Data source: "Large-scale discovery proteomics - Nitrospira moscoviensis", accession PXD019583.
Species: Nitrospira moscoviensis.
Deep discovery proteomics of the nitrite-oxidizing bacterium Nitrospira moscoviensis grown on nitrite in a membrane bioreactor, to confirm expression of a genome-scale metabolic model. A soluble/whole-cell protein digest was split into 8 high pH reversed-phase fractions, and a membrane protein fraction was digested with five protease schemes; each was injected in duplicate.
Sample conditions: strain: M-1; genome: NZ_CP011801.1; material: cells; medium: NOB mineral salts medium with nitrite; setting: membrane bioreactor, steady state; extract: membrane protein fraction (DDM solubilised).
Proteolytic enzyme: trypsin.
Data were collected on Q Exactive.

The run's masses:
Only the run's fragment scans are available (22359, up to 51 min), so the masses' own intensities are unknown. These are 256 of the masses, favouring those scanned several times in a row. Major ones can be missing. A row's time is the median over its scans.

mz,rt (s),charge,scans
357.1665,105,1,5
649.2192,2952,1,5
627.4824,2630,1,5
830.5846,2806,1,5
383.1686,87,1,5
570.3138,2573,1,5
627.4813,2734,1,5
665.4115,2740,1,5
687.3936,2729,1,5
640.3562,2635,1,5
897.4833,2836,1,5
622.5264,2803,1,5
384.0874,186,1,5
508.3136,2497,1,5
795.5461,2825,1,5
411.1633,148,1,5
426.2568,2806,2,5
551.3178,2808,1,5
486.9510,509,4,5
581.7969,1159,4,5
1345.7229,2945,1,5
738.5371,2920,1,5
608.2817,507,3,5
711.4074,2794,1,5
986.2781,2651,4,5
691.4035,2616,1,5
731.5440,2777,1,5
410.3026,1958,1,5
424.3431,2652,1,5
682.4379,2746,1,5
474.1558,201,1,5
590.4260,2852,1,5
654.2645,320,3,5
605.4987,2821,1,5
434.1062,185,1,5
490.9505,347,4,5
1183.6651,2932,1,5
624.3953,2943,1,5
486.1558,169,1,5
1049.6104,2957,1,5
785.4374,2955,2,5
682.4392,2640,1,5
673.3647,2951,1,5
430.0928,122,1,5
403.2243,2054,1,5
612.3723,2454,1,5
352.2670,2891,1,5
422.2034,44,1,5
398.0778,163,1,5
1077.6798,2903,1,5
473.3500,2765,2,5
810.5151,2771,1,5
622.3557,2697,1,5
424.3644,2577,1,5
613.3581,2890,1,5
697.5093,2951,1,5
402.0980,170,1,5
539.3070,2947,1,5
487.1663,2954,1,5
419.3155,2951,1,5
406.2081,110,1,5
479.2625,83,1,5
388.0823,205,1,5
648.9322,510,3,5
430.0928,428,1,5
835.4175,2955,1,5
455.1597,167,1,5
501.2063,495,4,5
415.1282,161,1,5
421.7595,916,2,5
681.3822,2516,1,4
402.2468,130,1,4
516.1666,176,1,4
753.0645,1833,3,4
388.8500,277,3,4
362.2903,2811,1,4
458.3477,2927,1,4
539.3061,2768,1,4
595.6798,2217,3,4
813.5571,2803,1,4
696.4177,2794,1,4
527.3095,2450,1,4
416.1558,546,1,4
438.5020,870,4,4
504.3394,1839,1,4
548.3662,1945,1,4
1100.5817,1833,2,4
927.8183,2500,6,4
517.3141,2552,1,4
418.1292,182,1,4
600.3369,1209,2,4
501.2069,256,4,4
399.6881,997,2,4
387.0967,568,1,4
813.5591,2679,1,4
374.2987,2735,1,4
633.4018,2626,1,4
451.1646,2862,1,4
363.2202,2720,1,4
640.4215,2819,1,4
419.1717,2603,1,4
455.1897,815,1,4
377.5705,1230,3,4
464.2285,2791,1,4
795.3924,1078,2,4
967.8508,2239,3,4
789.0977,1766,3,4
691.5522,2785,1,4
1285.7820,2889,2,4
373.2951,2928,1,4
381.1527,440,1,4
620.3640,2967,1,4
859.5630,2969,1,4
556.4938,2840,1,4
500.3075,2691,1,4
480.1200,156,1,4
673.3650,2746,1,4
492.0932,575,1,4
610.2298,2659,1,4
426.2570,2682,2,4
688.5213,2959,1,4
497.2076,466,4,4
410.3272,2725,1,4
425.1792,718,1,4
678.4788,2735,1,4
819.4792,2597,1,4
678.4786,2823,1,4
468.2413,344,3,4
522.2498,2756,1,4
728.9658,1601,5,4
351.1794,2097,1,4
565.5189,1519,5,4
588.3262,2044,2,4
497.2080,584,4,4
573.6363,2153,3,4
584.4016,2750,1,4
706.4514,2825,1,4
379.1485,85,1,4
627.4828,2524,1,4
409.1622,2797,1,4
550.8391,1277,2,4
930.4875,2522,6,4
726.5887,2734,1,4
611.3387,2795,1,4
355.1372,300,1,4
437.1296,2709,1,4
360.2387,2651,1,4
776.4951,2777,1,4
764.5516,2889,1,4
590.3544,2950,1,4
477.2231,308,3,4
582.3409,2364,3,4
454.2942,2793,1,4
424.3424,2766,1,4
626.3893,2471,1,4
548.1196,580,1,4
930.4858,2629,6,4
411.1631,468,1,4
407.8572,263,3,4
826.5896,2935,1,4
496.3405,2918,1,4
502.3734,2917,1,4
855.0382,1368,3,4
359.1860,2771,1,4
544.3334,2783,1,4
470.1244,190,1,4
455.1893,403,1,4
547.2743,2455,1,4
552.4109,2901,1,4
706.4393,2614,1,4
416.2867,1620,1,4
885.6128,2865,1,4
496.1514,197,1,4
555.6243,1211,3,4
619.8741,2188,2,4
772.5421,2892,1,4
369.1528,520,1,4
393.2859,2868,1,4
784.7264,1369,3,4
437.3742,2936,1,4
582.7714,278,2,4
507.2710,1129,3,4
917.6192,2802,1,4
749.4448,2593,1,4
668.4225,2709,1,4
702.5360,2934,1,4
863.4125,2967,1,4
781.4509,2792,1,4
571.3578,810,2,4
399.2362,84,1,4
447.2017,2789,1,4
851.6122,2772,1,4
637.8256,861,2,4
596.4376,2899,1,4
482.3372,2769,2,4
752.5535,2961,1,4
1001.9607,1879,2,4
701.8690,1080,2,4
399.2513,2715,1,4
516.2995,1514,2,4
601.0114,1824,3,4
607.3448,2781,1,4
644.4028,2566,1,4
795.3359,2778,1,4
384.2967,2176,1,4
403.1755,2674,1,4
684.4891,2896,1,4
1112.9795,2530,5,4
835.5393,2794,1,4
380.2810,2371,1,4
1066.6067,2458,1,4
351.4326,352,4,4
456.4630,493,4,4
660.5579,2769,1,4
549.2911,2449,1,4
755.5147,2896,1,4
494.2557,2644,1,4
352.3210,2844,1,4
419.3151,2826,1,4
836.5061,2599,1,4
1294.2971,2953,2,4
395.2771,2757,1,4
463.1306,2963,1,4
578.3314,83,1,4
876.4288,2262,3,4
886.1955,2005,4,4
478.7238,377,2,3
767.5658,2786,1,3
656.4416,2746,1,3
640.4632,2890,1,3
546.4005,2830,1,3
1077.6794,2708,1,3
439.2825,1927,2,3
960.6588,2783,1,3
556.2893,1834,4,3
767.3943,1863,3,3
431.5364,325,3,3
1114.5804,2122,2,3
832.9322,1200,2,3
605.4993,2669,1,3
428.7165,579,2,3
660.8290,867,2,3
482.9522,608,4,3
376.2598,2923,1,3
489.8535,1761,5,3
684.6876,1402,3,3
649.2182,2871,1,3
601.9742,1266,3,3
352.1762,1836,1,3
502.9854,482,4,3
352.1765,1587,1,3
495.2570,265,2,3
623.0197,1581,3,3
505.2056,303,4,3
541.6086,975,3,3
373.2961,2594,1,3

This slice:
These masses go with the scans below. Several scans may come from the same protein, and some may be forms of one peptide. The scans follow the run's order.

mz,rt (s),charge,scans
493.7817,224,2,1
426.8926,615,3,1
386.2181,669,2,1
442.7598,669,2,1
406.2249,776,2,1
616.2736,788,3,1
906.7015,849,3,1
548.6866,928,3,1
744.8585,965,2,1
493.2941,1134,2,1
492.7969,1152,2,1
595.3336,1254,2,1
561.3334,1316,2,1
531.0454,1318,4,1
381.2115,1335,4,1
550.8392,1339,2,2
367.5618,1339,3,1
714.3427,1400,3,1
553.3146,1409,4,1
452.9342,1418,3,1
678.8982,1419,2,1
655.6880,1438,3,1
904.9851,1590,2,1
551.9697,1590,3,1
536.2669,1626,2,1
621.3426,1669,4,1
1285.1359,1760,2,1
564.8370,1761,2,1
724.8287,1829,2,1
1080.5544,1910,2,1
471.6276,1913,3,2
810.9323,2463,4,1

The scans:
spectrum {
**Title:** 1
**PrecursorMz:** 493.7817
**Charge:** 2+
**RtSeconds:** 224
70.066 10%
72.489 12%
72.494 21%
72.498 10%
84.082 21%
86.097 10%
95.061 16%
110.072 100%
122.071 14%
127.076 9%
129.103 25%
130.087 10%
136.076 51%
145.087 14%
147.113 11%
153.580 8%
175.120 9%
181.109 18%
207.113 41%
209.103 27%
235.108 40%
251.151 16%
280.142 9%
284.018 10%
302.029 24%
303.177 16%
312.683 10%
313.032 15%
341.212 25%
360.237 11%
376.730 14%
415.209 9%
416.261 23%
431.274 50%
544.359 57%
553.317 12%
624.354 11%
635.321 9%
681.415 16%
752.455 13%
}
Candidates, best first:
1) YAAHLAGRK (very strong)
Marked peaks: 84.082 -> imm. K-NH3, 86.097 -> imm. L/I, 110.072 -> imm. H, 129.103 -> y(1)-H2O, 130.087 -> y(1)-NH3, 136.076 -> imm. Y, 147.113 -> y(1), 181.109 -> int. AH-CO, 207.113 -> a(2), 209.103 -> int. AH, 235.108 -> b(2), 251.151 -> int. HL, 280.142 -> int. AAH, 341.212 -> y(6)(2+), 360.237 -> y(3), 376.730 -> y(7)(2+), 431.274 -> y(4), 544.359 -> y(5), 681.415 -> y(6), 752.455 -> y(7)

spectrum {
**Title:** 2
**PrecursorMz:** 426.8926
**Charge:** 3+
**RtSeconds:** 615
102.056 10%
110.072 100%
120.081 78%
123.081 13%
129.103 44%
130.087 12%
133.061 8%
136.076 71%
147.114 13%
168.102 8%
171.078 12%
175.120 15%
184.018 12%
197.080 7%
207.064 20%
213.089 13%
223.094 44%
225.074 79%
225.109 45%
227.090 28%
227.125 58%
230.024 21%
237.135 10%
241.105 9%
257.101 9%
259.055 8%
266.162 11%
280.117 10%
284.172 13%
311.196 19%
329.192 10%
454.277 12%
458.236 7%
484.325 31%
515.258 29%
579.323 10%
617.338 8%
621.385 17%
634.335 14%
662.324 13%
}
Candidates, best first:
1) RTAEGFYAVHK (very strong)
Marked peaks: 102.056 -> imm. E, 110.072 -> imm. H, 120.081 -> imm. F, 129.103 -> y(1)-H2O, 130.087 -> y(1)-NH3, 136.076 -> imm. Y, 147.114 -> y(1), 266.162 -> y(2)-H2O, 284.172 -> y(2), 329.192 -> b(3), 454.277 -> y(4), 458.236 -> b(4), 515.258 -> b(5), 617.338 -> y(5), 634.335 -> a(6), 662.324 -> b(6)

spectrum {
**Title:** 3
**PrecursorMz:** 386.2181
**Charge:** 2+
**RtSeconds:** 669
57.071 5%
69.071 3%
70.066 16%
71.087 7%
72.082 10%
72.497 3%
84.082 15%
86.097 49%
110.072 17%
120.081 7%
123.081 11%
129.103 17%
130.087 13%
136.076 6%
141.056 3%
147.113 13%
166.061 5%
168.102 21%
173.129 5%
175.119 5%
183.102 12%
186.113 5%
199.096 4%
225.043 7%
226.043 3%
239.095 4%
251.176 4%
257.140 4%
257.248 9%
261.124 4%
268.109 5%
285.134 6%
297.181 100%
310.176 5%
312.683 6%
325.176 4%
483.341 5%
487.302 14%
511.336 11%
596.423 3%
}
Candidates, best first:
1) FHGVVGR (very weak)
Marked peaks: 72.082 -> imm. V, 110.072 -> imm. H, 120.081 -> imm. F, 175.119 -> y(1), 257.140 -> a(2), 285.134 -> b(2), 312.683 -> y(6)(2+), 487.302 -> y(5)

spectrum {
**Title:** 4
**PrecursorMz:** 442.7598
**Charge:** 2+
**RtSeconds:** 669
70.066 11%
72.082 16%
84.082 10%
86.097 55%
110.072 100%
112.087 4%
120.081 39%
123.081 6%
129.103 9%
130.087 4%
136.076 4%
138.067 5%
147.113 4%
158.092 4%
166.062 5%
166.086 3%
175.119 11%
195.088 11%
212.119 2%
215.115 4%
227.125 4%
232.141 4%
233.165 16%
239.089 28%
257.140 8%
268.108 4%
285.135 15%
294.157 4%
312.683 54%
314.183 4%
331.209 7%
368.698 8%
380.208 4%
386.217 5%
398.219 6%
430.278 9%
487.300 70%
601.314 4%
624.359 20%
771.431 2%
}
Candidates, best first:
1) IFHGVVGR (very strong)
Marked peaks: 72.082 -> imm. V, 86.097 -> imm. L/I, 110.072 -> imm. H, 112.087 -> imm. R-NH3, 120.081 -> imm. F, 158.092 -> y(1)-NH3, 175.119 -> y(1), 195.088 -> int. HG, 215.115 -> y(2)-NH3, 232.141 -> y(2), 233.165 -> a(2), 257.140 -> int. FH-CO, 285.135 -> int. FH, 294.157 -> int. HGV, 312.683 -> y(6)(2+), 314.183 -> y(3)-NH3, 331.209 -> y(3), 380.208 -> b(3)-H2O, 386.217 -> y(7)(2+), 398.219 -> b(3), 430.278 -> y(4), 487.300 -> y(5), 624.359 -> y(6), 771.431 -> y(7)

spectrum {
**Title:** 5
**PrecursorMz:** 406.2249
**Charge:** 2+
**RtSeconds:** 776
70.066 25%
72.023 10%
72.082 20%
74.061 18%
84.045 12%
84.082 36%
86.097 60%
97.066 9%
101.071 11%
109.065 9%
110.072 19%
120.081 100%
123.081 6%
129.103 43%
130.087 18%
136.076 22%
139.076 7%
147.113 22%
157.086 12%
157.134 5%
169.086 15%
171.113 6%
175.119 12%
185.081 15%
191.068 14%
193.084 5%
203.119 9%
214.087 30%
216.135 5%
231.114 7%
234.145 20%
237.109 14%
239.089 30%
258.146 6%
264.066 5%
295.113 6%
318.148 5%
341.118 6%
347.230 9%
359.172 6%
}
Candidates, best first:
1) FM[Oxidation]AVLSK (very strong)
Marked peaks: 72.082 -> imm. V, 84.082 -> imm. K-NH3, 86.097 -> imm. L/I, 120.081 -> imm. F, 129.103 -> y(1)-H2O, 130.087 -> y(1)-NH3, 147.113 -> y(1), 216.135 -> y(2)-H2O, 231.114 -> b(2)-CH4SO, 234.145 -> y(2), 295.113 -> b(2), 318.148 -> int. M[Oxidation]AV, 347.230 -> y(3)

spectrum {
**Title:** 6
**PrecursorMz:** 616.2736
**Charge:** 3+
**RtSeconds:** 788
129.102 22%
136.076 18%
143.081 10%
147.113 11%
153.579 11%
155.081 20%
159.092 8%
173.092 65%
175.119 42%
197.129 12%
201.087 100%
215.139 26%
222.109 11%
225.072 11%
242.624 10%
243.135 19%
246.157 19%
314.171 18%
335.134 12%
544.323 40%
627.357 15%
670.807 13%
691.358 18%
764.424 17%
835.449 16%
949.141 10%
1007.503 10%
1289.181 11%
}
Candidates, best first:
1) AEIEGEM[Oxidation]GDAHM[Oxidation]GLQAR (strong)
Marked peaks: 173.092 -> a(2), 175.119 -> y(1), 201.087 -> b(2), 215.139 -> int. EI-CO, 243.135 -> int. EI, 246.157 -> y(2), 314.171 -> b(3), 544.323 -> y(5), 627.357 -> y(6)-CH4SO, 691.358 -> y(6), 764.424 -> y(7)-CH4SO, 1007.503 -> y(10)-CH4SO

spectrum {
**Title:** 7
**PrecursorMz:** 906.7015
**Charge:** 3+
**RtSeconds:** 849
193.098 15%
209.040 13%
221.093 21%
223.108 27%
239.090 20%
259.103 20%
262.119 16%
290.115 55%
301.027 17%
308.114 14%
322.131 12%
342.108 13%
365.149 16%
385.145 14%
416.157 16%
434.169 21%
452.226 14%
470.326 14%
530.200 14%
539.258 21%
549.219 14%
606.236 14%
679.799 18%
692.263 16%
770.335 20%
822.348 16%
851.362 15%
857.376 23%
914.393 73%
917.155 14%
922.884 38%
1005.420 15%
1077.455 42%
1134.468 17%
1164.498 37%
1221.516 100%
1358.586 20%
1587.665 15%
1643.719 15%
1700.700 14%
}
Candidates, best first: unknown

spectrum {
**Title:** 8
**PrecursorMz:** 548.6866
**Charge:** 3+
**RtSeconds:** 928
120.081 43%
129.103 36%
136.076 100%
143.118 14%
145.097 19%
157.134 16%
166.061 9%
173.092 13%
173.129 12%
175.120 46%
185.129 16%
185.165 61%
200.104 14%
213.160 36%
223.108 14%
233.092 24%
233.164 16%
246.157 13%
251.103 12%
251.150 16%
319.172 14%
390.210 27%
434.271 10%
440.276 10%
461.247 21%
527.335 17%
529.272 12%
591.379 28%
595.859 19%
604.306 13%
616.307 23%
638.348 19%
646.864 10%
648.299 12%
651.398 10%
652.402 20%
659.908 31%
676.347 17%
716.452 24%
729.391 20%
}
Candidates, best first:
1) VIIHTARPGIIIGRK (weak)
Marked peaks: 129.103 -> y(1)-H2O, 185.165 -> a(2), 213.160 -> b(2), 440.276 -> y(12)(3+), 591.379 -> y(11)(2+), 651.398 -> y(12)-NH3(2+), 659.908 -> y(12)(2+), 716.452 -> y(13)(2+)

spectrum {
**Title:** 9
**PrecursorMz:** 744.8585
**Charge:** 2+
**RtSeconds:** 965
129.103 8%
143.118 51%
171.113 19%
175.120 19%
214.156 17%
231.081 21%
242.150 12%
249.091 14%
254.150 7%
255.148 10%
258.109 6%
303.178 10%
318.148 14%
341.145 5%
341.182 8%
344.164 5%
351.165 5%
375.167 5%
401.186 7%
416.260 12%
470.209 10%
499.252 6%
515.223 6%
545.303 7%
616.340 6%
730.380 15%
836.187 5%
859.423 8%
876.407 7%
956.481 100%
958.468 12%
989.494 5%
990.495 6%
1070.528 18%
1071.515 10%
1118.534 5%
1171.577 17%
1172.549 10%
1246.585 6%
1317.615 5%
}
Candidates, best first:
1) GLM[Oxidation]TNPENAELQR (very strong)
Marked peaks: 143.118 -> a(2), 171.113 -> b(2), 175.120 -> y(1), 214.156 -> int. LQ-CO, 231.081 -> int. M[Oxidation]T-H2O, 242.150 -> int. LQ, 249.091 -> int. M[Oxidation]T, 254.150 -> b(3)-CH4SO, 303.178 -> y(2), 318.148 -> b(3), 341.145 -> int. NPE, 401.186 -> b(4)-H2O, 416.260 -> y(3), 515.223 -> b(5)-H2O, 545.303 -> y(4), 616.340 -> y(5), 730.380 -> y(6), 859.423 -> y(7), 956.481 -> y(8), 1070.528 -> y(9), 1171.577 -> y(10)

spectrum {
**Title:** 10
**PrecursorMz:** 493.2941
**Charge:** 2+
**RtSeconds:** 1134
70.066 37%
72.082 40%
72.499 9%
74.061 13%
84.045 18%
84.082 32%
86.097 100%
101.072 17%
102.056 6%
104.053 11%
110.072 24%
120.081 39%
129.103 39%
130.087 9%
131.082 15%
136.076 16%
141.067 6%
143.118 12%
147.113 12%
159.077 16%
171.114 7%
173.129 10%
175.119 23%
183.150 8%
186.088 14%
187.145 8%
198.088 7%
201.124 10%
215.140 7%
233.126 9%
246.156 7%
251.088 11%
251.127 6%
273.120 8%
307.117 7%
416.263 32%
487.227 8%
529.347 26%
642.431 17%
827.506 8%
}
Candidates, best first:
1) ASGQLLGLAR (very strong)
Marked peaks: 84.045 -> imm. Q-NH3, 86.097 -> imm. L/I, 101.072 -> imm. Q, 131.082 -> a(2), 141.067 -> b(2)-H2O, 159.077 -> b(2), 175.119 -> y(1), 198.088 -> b(3)-H2O, 246.156 -> y(2), 273.120 -> int. SGQ, 416.263 -> y(4), 529.347 -> y(5), 642.431 -> y(6), 827.506 -> y(8)

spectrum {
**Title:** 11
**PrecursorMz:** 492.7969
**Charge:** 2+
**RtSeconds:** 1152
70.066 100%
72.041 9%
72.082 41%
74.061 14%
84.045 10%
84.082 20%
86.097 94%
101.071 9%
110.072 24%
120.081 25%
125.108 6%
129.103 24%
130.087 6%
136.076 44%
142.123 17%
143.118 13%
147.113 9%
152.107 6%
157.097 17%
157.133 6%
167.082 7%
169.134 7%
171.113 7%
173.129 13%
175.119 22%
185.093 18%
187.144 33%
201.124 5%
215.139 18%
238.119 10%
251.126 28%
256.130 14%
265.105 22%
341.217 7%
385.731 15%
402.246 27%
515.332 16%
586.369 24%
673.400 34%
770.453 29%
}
Candidates, best first:
1) LTPSAIGLGR (very strong)
Marked peaks: 70.066 -> imm. P, 74.061 -> imm. T, 86.097 -> imm. L/I, 143.118 -> int. IG-CO, 157.097 -> int. PS-CO, 167.082 -> int. PS-H2O, 171.113 -> int. IG, 175.119 -> y(1), 185.093 -> int. PS, 187.144 -> a(2), 215.139 -> b(2), 238.119 -> int. PSA-H2O, 256.130 -> int. PSA, 341.217 -> int. IGLG, 385.731 -> y(8)(2+), 402.246 -> y(4), 515.332 -> y(5), 586.369 -> y(6), 673.400 -> y(7), 770.453 -> y(8)

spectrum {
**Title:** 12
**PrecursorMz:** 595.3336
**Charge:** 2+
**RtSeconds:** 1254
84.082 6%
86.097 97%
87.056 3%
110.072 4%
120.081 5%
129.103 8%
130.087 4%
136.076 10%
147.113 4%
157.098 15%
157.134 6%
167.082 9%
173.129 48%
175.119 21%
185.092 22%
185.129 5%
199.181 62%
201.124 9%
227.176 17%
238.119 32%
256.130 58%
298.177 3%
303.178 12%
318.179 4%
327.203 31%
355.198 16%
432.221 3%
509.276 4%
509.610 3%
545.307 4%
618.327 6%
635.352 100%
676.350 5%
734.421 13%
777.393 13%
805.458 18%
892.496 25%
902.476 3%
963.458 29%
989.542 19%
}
Candidates, best first:
1) SLPSAVPVTYR (very strong)
Marked peaks: 86.097 -> imm. L/I, 136.076 -> imm. Y, 157.098 -> int. PS-CO, 167.082 -> int. PS-H2O, 173.129 -> a(2), 175.119 -> y(1), 185.092 -> int. PS, 201.124 -> b(2), 238.119 -> int. PSA-H2O, 256.130 -> int. PSA, 298.177 -> b(3), 318.179 -> y(5)(2+), 355.198 -> int. PSAV, 618.327 -> y(5)-NH3, 635.352 -> y(5), 734.421 -> y(6), 805.458 -> y(7), 892.496 -> y(8), 989.542 -> y(9)

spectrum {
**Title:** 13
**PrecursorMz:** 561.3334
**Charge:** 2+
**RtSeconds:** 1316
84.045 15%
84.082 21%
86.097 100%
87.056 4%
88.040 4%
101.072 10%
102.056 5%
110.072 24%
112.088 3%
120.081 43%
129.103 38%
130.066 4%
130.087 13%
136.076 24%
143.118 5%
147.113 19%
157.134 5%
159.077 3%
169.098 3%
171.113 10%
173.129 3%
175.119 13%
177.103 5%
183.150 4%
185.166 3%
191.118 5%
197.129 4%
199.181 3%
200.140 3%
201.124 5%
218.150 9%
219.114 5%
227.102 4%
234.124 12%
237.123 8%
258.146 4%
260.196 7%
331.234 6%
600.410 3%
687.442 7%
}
Candidates, best first:
1) IGTYSVAVLAK (very strong)
Marked peaks: 84.082 -> imm. K-NH3, 86.097 -> imm. L/I, 129.103 -> y(1)-H2O, 130.087 -> y(1)-NH3, 136.076 -> imm. Y, 143.118 -> a(2), 147.113 -> y(1), 159.077 -> int. GT, 171.113 -> b(2), 200.140 -> y(2)-H2O, 201.124 -> y(2)-NH3, 218.150 -> y(2), 258.146 -> int. SVA, 331.234 -> y(3), 600.410 -> y(6), 687.442 -> y(7)

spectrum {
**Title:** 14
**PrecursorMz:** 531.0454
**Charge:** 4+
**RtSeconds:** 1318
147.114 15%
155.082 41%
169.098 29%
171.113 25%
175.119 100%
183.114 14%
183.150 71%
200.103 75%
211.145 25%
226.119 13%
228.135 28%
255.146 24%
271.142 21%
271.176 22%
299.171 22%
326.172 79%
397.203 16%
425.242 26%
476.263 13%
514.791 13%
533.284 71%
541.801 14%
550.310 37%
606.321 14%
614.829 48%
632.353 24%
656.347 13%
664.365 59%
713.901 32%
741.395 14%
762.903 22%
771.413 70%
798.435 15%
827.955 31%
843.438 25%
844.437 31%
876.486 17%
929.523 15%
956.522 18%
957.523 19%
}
Candidates, best first:
1) AGAVAPLDVVEAGQEVQRRR (very strong)
Marked peaks: 169.098 -> int. AP, 171.113 -> int. AV, 175.119 -> y(1), 183.150 -> int. PL-CO, 200.103 -> b(3), 211.145 -> int. PL, 228.135 -> int. VQ, 271.176 -> a(4), 299.171 -> b(4), 326.172 -> int. PLD, 425.242 -> int. PLDV, 514.791 -> y(8)(2+), 541.801 -> y(9)-NH3(2+), 550.310 -> y(9)(2+), 606.321 -> y(10)-NH3(2+), 614.829 -> y(10)(2+), 664.365 -> y(11)(2+), 713.901 -> y(12)(2+), 762.903 -> y(13)-NH3(2+), 771.413 -> y(13)(2+), 827.955 -> y(14)(2+), 876.486 -> y(15)(2+)
Looks chimeric with: AGDRVVTSGLVGGFPR/3 at m/z 529.96, with 476.263 -> y(4), 533.284 -> y(5), 632.353 -> y(6), 843.438 -> b(9), 956.522 -> b(10)

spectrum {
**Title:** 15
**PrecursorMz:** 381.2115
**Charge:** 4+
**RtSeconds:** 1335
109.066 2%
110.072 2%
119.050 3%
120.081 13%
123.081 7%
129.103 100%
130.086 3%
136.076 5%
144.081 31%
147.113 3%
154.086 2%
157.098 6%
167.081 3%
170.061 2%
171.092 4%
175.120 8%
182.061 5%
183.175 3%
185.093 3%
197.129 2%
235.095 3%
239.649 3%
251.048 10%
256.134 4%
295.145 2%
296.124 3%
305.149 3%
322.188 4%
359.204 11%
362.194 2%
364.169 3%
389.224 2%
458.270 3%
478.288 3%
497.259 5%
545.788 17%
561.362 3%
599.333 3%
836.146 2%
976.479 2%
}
Candidates, best first:
1) GVFKPSELADRFR (very strong)
Marked peaks: 120.081 -> imm. F, 129.103 -> a(2), 157.098 -> b(2), 167.081 -> int. PS-H2O, 175.120 -> y(1), 185.093 -> int. PS, 239.649 -> y(3)(2+), 322.188 -> y(2), 389.224 -> y(6)(2+), 478.288 -> y(3), 497.259 -> y(8)(2+), 545.788 -> y(9)(2+), 976.479 -> y(8)-NH3

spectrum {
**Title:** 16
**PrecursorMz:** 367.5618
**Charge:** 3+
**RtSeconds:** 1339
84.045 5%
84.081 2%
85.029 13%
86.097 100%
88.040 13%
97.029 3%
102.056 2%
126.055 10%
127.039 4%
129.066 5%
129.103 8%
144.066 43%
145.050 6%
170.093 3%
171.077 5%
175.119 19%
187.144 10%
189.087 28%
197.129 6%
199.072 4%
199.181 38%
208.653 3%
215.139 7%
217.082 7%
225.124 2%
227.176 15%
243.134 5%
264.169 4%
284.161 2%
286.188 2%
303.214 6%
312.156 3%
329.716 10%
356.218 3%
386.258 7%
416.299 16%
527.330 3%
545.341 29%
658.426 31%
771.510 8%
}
Candidates, best first:
1) LSELEKLIR (strong)
Marked peaks: 84.045 -> imm. E-H2O, 84.081 -> imm. K-NH3, 86.097 -> imm. L/I, 102.056 -> imm. E, 175.119 -> y(1), 312.156 -> b(3)-H2O, 329.716 -> y(5)(2+), 386.258 -> y(6)(2+), 658.426 -> y(5), 771.510 -> y(6)

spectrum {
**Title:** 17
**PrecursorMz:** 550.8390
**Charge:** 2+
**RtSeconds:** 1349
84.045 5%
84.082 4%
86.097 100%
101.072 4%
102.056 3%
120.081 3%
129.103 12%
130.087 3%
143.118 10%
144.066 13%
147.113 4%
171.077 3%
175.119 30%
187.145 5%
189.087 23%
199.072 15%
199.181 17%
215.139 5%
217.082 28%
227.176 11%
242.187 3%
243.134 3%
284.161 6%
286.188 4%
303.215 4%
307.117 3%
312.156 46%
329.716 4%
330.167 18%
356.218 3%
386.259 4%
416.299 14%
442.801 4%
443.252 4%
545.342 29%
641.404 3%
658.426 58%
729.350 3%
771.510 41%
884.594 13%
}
Same neutral mass as scan 16, at another charge and at about the same time. Recurring here: that scan's y(1), y(5), y(5)(2+), y(6) and y(6)(2+).
Candidates, best first:
1) LSELEKLIR (strong)
Marked peaks: 84.045 -> imm. E-H2O, 84.082 -> imm. K-NH3, 86.097 -> imm. L/I, 102.056 -> imm. E, 175.119 -> y(1), 189.087 -> int. SE-CO, 199.072 -> int. SE-H2O, 199.181 -> int. LI-CO, 215.139 -> int. EL-CO, 217.082 -> int. SE, 227.176 -> int. LI, 242.187 -> int. KL, 243.134 -> int. EL, 312.156 -> b(3)-H2O, 329.716 -> y(5)(2+), 330.167 -> b(3), 386.259 -> y(6)(2+), 443.252 -> b(4), 641.404 -> y(5)-NH3, 658.426 -> y(5), 771.510 -> y(6)

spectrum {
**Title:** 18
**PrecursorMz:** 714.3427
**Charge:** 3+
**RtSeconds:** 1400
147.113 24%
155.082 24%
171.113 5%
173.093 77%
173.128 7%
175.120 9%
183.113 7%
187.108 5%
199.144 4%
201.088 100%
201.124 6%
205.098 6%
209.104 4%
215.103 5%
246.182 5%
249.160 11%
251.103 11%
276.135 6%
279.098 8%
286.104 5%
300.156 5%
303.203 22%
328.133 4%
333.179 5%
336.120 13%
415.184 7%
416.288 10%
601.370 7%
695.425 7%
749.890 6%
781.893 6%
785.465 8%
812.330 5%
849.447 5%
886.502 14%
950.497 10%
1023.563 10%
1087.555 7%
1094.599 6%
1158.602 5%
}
Candidates, best first:
1) AEVDYGFAEAHTTM[Oxidation]GQIGVK as its M+1 isotope (very strong)
Marked peaks: 147.113 -> y(1), 171.113 -> int. IG, 173.093 -> a(2), 187.108 -> int. VD-CO, 201.088 -> b(2), 205.098 -> int. GF, 209.104 -> int. AH, 215.103 -> int. VD, 246.182 -> y(2), 251.103 -> int. DY-CO, 276.135 -> int. GFA, 279.098 -> int. DY, 300.156 -> b(3), 303.203 -> y(3), 336.120 -> int. DYG, 415.184 -> b(4), 416.288 -> y(4), 601.370 -> y(6), 749.890 -> y(15)-CH4SO(2+), 781.893 -> y(15)(2+), 849.447 -> y(8), 886.502 -> y(9)-CH4SO, 950.497 -> y(9), 1023.563 -> y(10)-CH4SO, 1087.555 -> y(10), 1094.599 -> y(11)-CH4SO, 1158.602 -> y(11)

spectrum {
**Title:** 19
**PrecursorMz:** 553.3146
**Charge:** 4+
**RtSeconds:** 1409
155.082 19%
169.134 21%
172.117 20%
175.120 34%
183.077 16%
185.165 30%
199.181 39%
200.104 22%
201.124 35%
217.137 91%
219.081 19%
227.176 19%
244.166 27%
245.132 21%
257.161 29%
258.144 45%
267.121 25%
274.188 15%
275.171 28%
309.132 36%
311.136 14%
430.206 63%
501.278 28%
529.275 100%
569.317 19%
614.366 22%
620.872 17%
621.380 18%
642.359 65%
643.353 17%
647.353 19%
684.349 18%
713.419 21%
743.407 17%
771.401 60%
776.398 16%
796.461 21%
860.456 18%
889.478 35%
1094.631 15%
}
Candidates, best first:
1) SRGEVLEAQAQADRLVLVQK (strong)
Marked peaks: 244.166 -> y(4)(2+), 257.161 -> y(2)-H2O, 258.144 -> y(2)-NH3, 275.171 -> y(2), 430.206 -> b(4), 501.278 -> a(5), 529.275 -> b(5), 614.366 -> a(6), 620.872 -> y(11)(2+), 621.380 -> y(11)(2+)+i, 642.359 -> b(6), 743.407 -> a(7), 771.401 -> b(7)

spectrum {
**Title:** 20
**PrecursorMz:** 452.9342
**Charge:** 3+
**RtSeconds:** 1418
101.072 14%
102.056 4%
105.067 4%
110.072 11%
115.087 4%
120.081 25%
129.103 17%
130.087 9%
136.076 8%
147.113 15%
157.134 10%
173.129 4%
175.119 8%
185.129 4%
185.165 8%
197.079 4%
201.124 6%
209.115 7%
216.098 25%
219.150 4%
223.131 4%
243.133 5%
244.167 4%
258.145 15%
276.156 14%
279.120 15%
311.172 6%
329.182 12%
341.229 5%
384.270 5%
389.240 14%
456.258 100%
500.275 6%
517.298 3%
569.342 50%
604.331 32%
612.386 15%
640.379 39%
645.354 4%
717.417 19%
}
Candidates, best first:
1) RALDLALSQIEK (very strong)
Marked peaks: 101.072 -> imm. Q, 102.056 -> imm. E, 129.103 -> y(1)-H2O, 130.087 -> y(1)-NH3, 147.113 -> y(1), 157.134 -> int. AL-CO, 173.129 -> int. LS-CO, 185.129 -> int. AL, 201.124 -> int. LS, 216.098 -> int. SQ, 243.133 -> int. IE, 258.145 -> y(2)-H2O, 276.156 -> y(2), 311.172 -> int. LSQ-H2O, 329.182 -> int. LSQ, 341.229 -> b(3), 389.240 -> y(3), 456.258 -> b(4), 500.275 -> y(4)-NH3, 517.298 -> y(4), 569.342 -> b(5), 604.331 -> y(5), 612.386 -> a(6), 640.379 -> b(6), 717.417 -> y(6)

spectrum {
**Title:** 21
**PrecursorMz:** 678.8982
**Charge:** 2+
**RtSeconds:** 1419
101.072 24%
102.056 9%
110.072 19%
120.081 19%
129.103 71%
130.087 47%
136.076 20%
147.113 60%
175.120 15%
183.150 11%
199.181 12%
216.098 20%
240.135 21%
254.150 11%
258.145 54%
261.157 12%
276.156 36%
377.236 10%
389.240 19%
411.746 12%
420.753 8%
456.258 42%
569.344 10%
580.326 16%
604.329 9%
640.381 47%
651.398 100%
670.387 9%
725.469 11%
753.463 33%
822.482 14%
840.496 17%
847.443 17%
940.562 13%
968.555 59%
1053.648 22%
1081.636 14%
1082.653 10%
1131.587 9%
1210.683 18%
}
Same neutral mass as scan 20, in a different charge state and at about the same time. Shared peaks include scan 20's b(4), b(5), b(6), y(1), y(2), y(3) and y(5).
Candidates, best first:
1) RALDLALSQIEK (very strong)
Marked peaks: 101.072 -> imm. Q, 102.056 -> imm. E, 129.103 -> y(1)-H2O, 130.087 -> y(1)-NH3, 147.113 -> y(1), 216.098 -> int. SQ, 258.145 -> y(2)-H2O, 276.156 -> y(2), 377.236 -> b(7)(2+), 389.240 -> y(3), 411.746 -> b(8)-H2O(2+), 420.753 -> b(8)(2+), 456.258 -> b(4), 569.344 -> b(5), 604.329 -> y(5), 640.381 -> b(6), 670.387 -> prec-NH3(2+), 725.469 -> a(7), 753.463 -> b(7), 822.482 -> b(8)-H2O, 840.496 -> b(8), 940.562 -> a(9), 968.555 -> b(9), 1053.648 -> a(10), 1081.636 -> b(10), 1210.683 -> b(11)

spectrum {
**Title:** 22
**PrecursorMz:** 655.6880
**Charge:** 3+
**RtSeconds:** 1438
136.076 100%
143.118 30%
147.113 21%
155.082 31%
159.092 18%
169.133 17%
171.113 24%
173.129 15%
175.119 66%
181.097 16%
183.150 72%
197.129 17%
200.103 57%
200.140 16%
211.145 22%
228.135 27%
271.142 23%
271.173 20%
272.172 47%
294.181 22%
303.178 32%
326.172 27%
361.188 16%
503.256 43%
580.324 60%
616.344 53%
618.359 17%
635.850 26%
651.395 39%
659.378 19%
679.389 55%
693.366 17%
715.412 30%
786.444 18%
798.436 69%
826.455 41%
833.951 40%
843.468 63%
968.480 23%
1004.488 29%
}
Compared with scan 14, the neutral mass is about 156.11 Da lighter. Recurring here: scan 14's b(3) and y(1). Moved by the same mass, divided by the ion's charge: that scan's y(12)(2+) to 635.850 (y(11)(2+) here), y(13)(2+) to 693.366 (y(12)(2+) here), y(15)(2+) to 798.436 (y(14)(2+) here).
Candidates, best first:
1) AGAVAPLDVVEAGQEVQRR (strong)
Marked peaks: 175.119 -> y(1), 200.103 -> b(3), 635.850 -> y(11)(2+), 693.366 -> y(12)(2+), 798.436 -> y(14)(2+), 833.951 -> y(15)(2+)

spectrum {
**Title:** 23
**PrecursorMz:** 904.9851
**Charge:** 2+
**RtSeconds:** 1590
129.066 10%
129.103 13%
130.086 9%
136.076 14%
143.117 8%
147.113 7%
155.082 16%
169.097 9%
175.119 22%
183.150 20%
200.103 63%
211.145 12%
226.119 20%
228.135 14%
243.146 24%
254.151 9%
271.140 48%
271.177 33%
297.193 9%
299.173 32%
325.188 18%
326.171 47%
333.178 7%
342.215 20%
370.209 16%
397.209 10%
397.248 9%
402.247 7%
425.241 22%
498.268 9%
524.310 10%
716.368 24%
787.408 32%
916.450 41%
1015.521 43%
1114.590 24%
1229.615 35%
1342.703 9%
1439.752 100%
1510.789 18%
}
Compared with scan 14, the neutral mass is about 312.20 Da lighter. The peaks in common include that scan's b(3), b(4) and y(1).
Candidates, best first:
1) AGAVAPLDVVEAGQEVQR (very strong)
Marked peaks: 129.066 -> b(2), 169.097 -> int. AP, 175.119 -> y(1), 183.150 -> int. PL-CO, 200.103 -> b(3), 211.145 -> int. PL, 228.135 -> int. VQ, 271.177 -> a(4), 299.173 -> b(4), 326.171 -> int. PLD, 342.215 -> a(5), 370.209 -> b(5), 397.209 -> int. APLD, 402.247 -> y(3), 425.241 -> int. PLDV, 524.310 -> int. PLDVV, 716.368 -> y(6), 787.408 -> y(7), 916.450 -> y(8), 1015.521 -> y(9), 1114.590 -> y(10), 1229.615 -> y(11), 1342.703 -> y(12), 1439.752 -> y(13), 1510.789 -> y(14)

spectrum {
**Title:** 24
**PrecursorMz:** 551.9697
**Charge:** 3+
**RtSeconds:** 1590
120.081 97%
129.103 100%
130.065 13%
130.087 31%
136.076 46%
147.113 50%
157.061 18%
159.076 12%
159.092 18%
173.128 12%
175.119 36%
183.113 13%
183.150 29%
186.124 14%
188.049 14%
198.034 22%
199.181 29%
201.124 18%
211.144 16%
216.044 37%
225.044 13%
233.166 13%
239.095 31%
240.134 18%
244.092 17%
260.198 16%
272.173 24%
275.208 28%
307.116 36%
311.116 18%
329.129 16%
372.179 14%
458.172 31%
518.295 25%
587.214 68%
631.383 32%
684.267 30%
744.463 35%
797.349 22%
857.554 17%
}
Candidates, best first: no reliable match

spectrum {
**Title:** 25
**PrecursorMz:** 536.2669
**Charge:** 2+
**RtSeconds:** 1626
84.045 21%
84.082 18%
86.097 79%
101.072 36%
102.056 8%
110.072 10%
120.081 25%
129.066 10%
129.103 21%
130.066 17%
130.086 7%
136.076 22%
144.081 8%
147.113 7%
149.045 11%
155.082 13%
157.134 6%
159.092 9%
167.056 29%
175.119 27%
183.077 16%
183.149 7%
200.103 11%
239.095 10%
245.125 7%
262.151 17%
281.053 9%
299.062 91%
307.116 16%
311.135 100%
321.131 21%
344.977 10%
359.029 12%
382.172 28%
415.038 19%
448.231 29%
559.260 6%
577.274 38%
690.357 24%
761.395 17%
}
Candidates, best first:
1) [Gln->pyro-Glu]-QAQALEWSR (very strong)
Marked peaks: 84.045 -> a(1), 86.097 -> imm. L/I, 101.072 -> imm. Q, 102.056 -> imm. E, 155.082 -> a(2), 159.092 -> imm. W, 175.119 -> y(1), 183.077 -> b(2), 200.103 -> int. AQ, 245.125 -> y(2)-NH3, 262.151 -> y(2), 311.135 -> b(3), 382.172 -> b(4), 448.231 -> y(3), 559.260 -> y(4)-H2O, 577.274 -> y(4), 690.357 -> y(5), 761.395 -> y(6)

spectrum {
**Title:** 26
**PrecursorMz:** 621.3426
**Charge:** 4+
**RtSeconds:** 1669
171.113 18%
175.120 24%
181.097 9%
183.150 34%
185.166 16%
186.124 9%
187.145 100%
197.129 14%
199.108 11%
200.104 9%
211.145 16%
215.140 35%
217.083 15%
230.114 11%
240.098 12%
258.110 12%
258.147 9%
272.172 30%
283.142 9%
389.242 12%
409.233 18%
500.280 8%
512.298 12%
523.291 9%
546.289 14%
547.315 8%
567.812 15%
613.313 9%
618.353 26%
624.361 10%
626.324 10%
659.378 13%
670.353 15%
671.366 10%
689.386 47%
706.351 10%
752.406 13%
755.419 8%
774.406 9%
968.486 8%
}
Candidates, best first:
1) EIKKPELDAQLVSENVATQLEK (weak)
Marked peaks: 215.140 -> a(2), 258.147 -> y(2)-H2O, 389.242 -> y(3), 500.280 -> y(4)-NH3, 567.812 -> b(10)-H2O(2+), 618.353 -> y(5), 624.361 -> b(11)-H2O(2+), 671.366 -> y(6)-H2O, 689.386 -> y(6)

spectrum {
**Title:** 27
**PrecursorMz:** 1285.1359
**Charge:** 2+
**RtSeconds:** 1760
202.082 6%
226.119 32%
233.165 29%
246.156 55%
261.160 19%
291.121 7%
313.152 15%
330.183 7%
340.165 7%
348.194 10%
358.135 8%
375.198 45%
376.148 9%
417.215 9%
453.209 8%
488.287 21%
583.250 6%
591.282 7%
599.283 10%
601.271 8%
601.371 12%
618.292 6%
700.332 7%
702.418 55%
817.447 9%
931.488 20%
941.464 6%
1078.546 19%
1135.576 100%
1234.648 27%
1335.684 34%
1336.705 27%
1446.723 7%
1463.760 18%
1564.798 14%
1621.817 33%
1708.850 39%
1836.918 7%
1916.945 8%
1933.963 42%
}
Candidates, best first:
1) FISSSNPQSGTQTVGFNDTLIEAR (very strong)
Marked peaks: 202.082 -> int. SN, 226.119 -> int. PQ, 233.165 -> a(2), 246.156 -> y(2), 261.160 -> b(2), 313.152 -> int. PQS, 330.183 -> b(3)-H2O, 340.165 -> int. NPQ, 348.194 -> b(3), 375.198 -> y(3), 376.148 -> int. SSSN, 417.215 -> b(4)-H2O, 488.287 -> y(4), 599.283 -> int. PQSGTQ, 601.371 -> y(5), 618.292 -> b(6)-H2O, 702.418 -> y(6), 817.447 -> y(7), 931.488 -> y(8), 1078.546 -> y(9), 1135.576 -> y(10), 1234.648 -> y(11), 1335.684 -> y(12), 1446.723 -> y(13)-NH3, 1463.760 -> y(13), 1564.798 -> y(14), 1621.817 -> y(15), 1708.850 -> y(16), 1836.918 -> y(17), 1916.945 -> y(18)-NH3, 1933.963 -> y(18)

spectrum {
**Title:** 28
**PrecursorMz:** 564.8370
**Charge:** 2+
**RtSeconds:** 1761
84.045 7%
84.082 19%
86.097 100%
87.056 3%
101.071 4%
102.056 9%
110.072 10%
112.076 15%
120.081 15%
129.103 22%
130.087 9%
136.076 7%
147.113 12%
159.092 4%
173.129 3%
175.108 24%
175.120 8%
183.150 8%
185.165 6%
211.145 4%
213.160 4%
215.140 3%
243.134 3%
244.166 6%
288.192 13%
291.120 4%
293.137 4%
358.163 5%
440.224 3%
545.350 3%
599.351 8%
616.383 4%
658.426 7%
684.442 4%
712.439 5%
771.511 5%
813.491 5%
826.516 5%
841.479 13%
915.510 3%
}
Candidates, best first:
1) [Formyl]-LSELEKLIR (weak)
Marked peaks: 84.045 -> imm. E-H2O, 84.082 -> imm. K-NH3, 86.097 -> imm. L/I, 102.056 -> imm. E, 175.120 -> y(1), 358.163 -> b(3), 658.426 -> y(5), 771.511 -> y(6), 841.479 -> b(7)

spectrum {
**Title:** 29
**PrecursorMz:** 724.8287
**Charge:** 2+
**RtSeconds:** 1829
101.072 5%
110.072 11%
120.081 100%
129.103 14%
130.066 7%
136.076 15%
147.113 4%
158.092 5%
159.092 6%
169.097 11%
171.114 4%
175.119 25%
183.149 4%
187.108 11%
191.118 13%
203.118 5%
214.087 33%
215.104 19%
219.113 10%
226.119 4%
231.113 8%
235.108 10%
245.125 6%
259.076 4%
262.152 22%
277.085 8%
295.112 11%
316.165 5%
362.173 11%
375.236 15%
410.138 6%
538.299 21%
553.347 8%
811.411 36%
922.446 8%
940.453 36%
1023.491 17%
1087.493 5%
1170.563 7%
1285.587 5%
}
Candidates, best first:
1) VDFM[Oxidation]ESWYLSR (very strong)
Marked peaks: 120.081 -> imm. F, 136.076 -> imm. Y, 158.092 -> y(1)-NH3, 159.092 -> imm. W, 175.119 -> y(1), 187.108 -> a(2), 215.104 -> b(2), 245.125 -> y(2)-NH3, 259.076 -> int. M[Oxidation]E-H2O, 262.152 -> y(2), 277.085 -> int. M[Oxidation]E, 295.112 -> int. FM[Oxidation], 362.173 -> b(3), 375.236 -> y(3), 410.138 -> int. DFM[Oxidation], 538.299 -> y(4), 811.411 -> y(6), 922.446 -> y(7)-H2O, 940.453 -> y(7), 1023.491 -> y(8)-CH4SO, 1087.493 -> y(8), 1170.563 -> y(9)-CH4SO, 1285.587 -> y(10)-CH4SO

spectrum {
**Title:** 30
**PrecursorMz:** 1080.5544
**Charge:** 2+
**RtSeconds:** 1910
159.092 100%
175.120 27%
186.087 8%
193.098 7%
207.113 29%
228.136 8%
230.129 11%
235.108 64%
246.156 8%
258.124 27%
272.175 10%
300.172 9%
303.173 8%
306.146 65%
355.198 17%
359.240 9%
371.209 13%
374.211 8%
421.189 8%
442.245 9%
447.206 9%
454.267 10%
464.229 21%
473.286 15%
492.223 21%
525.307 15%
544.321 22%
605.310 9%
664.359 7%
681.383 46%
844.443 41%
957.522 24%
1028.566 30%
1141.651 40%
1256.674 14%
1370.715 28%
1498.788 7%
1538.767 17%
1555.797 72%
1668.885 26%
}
Candidates, best first:
1) AYAWLGQNDLALYHANLAR (very strong)
Marked peaks: 159.092 -> imm. W, 175.120 -> y(1), 186.087 -> int. GQ, 207.113 -> a(2), 228.136 -> int. NL, 230.129 -> int. AW-CO, 235.108 -> b(2), 246.156 -> y(2), 258.124 -> int. AW, 272.175 -> int. WL-CO, 300.172 -> int. WL, 306.146 -> b(3), 359.240 -> y(3), 371.209 -> int. AWL, 421.189 -> int. YAW, 464.229 -> a(4), 473.286 -> y(4), 492.223 -> b(4), 544.321 -> y(5), 605.310 -> b(5), 664.359 -> y(6)-NH3, 681.383 -> y(6), 844.443 -> y(7), 957.522 -> y(8), 1028.566 -> y(9), 1141.651 -> y(10), 1256.674 -> y(11), 1370.715 -> y(12), 1498.788 -> y(13), 1538.767 -> y(14)-NH3, 1555.797 -> y(14), 1668.885 -> y(15)

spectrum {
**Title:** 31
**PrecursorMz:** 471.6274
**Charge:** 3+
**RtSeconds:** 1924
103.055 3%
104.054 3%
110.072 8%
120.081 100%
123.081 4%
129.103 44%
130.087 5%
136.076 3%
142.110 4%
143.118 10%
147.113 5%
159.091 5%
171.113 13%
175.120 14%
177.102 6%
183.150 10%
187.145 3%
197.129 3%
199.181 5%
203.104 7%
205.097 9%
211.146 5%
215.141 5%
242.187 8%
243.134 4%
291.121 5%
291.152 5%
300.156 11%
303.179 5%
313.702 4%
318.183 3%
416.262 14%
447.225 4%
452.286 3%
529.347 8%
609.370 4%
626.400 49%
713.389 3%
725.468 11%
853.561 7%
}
Candidates, best first:
1) FGLELKVPLLQR (very strong)
Marked peaks: 120.081 -> imm. F, 143.118 -> int. GL-CO, 171.113 -> int. GL, 175.120 -> y(1), 177.102 -> a(2), 183.150 -> int. PL-CO, 197.129 -> int. VP, 205.097 -> b(2), 211.146 -> int. PL, 215.141 -> int. LE-CO, 242.187 -> int. LK, 243.134 -> int. LE, 300.156 -> int. GLE, 303.179 -> y(2), 313.702 -> y(5)(2+), 318.183 -> b(3), 416.262 -> y(3), 447.225 -> b(4), 452.286 -> int. PLLQ, 529.347 -> y(4), 609.370 -> y(5)-NH3, 626.400 -> y(5), 725.468 -> y(6), 853.561 -> y(7)

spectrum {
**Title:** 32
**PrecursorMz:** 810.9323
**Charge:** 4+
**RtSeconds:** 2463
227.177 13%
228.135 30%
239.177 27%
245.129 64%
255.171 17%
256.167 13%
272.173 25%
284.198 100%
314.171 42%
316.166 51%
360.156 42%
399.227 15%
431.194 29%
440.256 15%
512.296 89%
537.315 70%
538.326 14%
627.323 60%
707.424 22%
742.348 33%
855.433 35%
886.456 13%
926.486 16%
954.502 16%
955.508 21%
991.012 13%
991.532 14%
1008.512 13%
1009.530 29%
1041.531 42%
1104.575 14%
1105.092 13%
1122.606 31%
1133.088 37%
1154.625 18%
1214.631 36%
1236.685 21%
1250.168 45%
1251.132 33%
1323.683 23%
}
Candidates, best first:
1) LAVVDPFAYGNLEALRDELISVIDDHLSR (very strong)
Marked peaks: 227.177 -> int. LI, 228.135 -> int. NL, 245.129 -> y(2)-NH3, 284.198 -> b(3), 314.171 -> int. VVD, 316.166 -> int. PFA, 360.156 -> int. DPF, 431.194 -> int. DPFA, 512.296 -> y(4), 627.323 -> y(5), 742.348 -> y(6), 855.433 -> y(7), 926.486 -> y(16)(2+), 954.502 -> y(8), 991.012 -> y(17)(2+), 1041.531 -> y(9), 1104.575 -> y(19)(2+), 1133.088 -> y(20)(2+), 1154.625 -> y(10), 1214.631 -> y(21)(2+), 1250.168 -> b(23)(2+), 1323.683 -> y(23)(2+)

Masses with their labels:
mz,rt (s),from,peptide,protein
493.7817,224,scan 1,YAAHLAGRK,Uncharacterized protein (A0A0K2G9A6)
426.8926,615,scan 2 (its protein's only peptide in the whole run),RTAEGFYAVHK,ndk (rests on one peptide)
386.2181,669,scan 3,FHGVVGR (only a guess),"tolQ, if the peptide is right"
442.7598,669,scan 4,IFHGVVGR,tolQ
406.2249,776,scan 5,FM[Oxidation]AVLSK,tolQ
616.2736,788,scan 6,AEIEGEM[Oxidation]GDAHM[Oxidation]GLQAR,recA
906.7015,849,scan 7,unassigned,-
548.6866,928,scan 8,VIIHTARPGIIIGRK (uncertain),"rpsC, if the peptide is right"
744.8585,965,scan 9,GLM[Oxidation]TNPENAELQR,Putative Outer membrane efflux protein (A0A0K2GI97)
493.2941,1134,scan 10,ASGQLLGLAR,Uncharacterized protein (A0A0K2G9A6)
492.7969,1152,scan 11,LTPSAIGLGR,gyrB
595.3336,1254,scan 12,SLPSAVPVTYR,Putative Outer membrane efflux protein (A0A0K2GI97)
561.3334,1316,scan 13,IGTYSVAVLAK,mtnA
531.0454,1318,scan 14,AGAVAPLDVVEAGQEVQRRR,Putative Outer membrane efflux protein (A0A0K2GI97)
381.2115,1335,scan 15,GVFKPSELADRFR,mtnA
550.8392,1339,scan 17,LSELEKLIR,Biopolymer transport protein ExbD (A0A0K2GJP4)
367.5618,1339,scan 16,LSELEKLIR,Biopolymer transport protein ExbD (A0A0K2GJP4)
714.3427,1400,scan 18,AEVDYGFAEAHTTM[Oxidation]GQIGVK as its M+1 isotope,rpsC
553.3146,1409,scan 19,SRGEVLEAQAQADRLVLVQK,Putative Outer membrane efflux protein (A0A0K2GI97)
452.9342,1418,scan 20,RALDLALSQIEK,recA
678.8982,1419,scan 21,RALDLALSQIEK,recA
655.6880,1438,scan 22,AGAVAPLDVVEAGQEVQRR,Putative Outer membrane efflux protein (A0A0K2GI97)
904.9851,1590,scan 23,AGAVAPLDVVEAGQEVQR,Putative Outer membrane efflux protein (A0A0K2GI97)
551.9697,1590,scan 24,unassigned,-
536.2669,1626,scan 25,[Gln->pyro-Glu]-QAQALEWSR,Uncharacterized protein (A0A0K2G9A6)
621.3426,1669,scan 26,EIKKPELDAQLVSENVATQLEK (uncertain),"rpsC, if the peptide is right"
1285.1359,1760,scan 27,FISSSNPQSGTQTVGFNDTLIEAR,Putative Outer membrane efflux protein (A0A0K2GI97)
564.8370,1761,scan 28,[Formyl]-LSELEKLIR (only a guess),"Biopolymer transport protein ExbD (A0A0K2GJP4), if the peptide is right"
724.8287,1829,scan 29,VDFM[Oxidation]ESWYLSR,Uncharacterized protein (A0A0K2G9A6)
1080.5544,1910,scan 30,AYAWLGQNDLALYHANLAR,Uncharacterized protein (A0A0K2G9A6)
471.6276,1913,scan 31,FGLELKVPLLQR,Putative Outer membrane efflux protein (A0A0K2GI97)
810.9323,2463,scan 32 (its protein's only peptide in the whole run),LAVVDPFAYGNLEALRDELISVIDDHLSR,Uncharacterized protein (A0A0K2GI12) (rests on one peptide)

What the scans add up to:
- Scans 1, 10, 25, 29 and 30: 5 peptides of Uncharacterized protein (NITMOv2_1002, A0A0K2G9A6). These scans cover residues 24-34, 102-110, 138-146, 176-194 and 340-349 of its 526 residues.
- Scans 4 and 5: 2 peptides of Protein TolQ (tolQ, A0A0K2GHI7). These scans cover residues 52-58 and 80-87 of its 231 residues. Scan 3 may belong here too.
- Scans 6, 20 and 21: 2 peptides of Protein RecA (recA, A0A0K2GE94). These scans cover residues 9-20 and 155-171 of its 357 residues.
- Scans 9, 12, 14, 19, 22, 23, 27 and 31: 8 peptides of Putative Outer membrane efflux protein (NITMOv2_4293, A0A0K2GI97). These scans cover residues 88-111, 153-165, 225-244, 354-365, 367-386 and 479-489 of its 492 residues.
- Scans 13 and 15: 2 peptides of Methylthioribose-1-phosphate isomerase (mtnA, A0A0K2GCA0). These scans cover residues 248-258 and 330-342 of its 342 residues.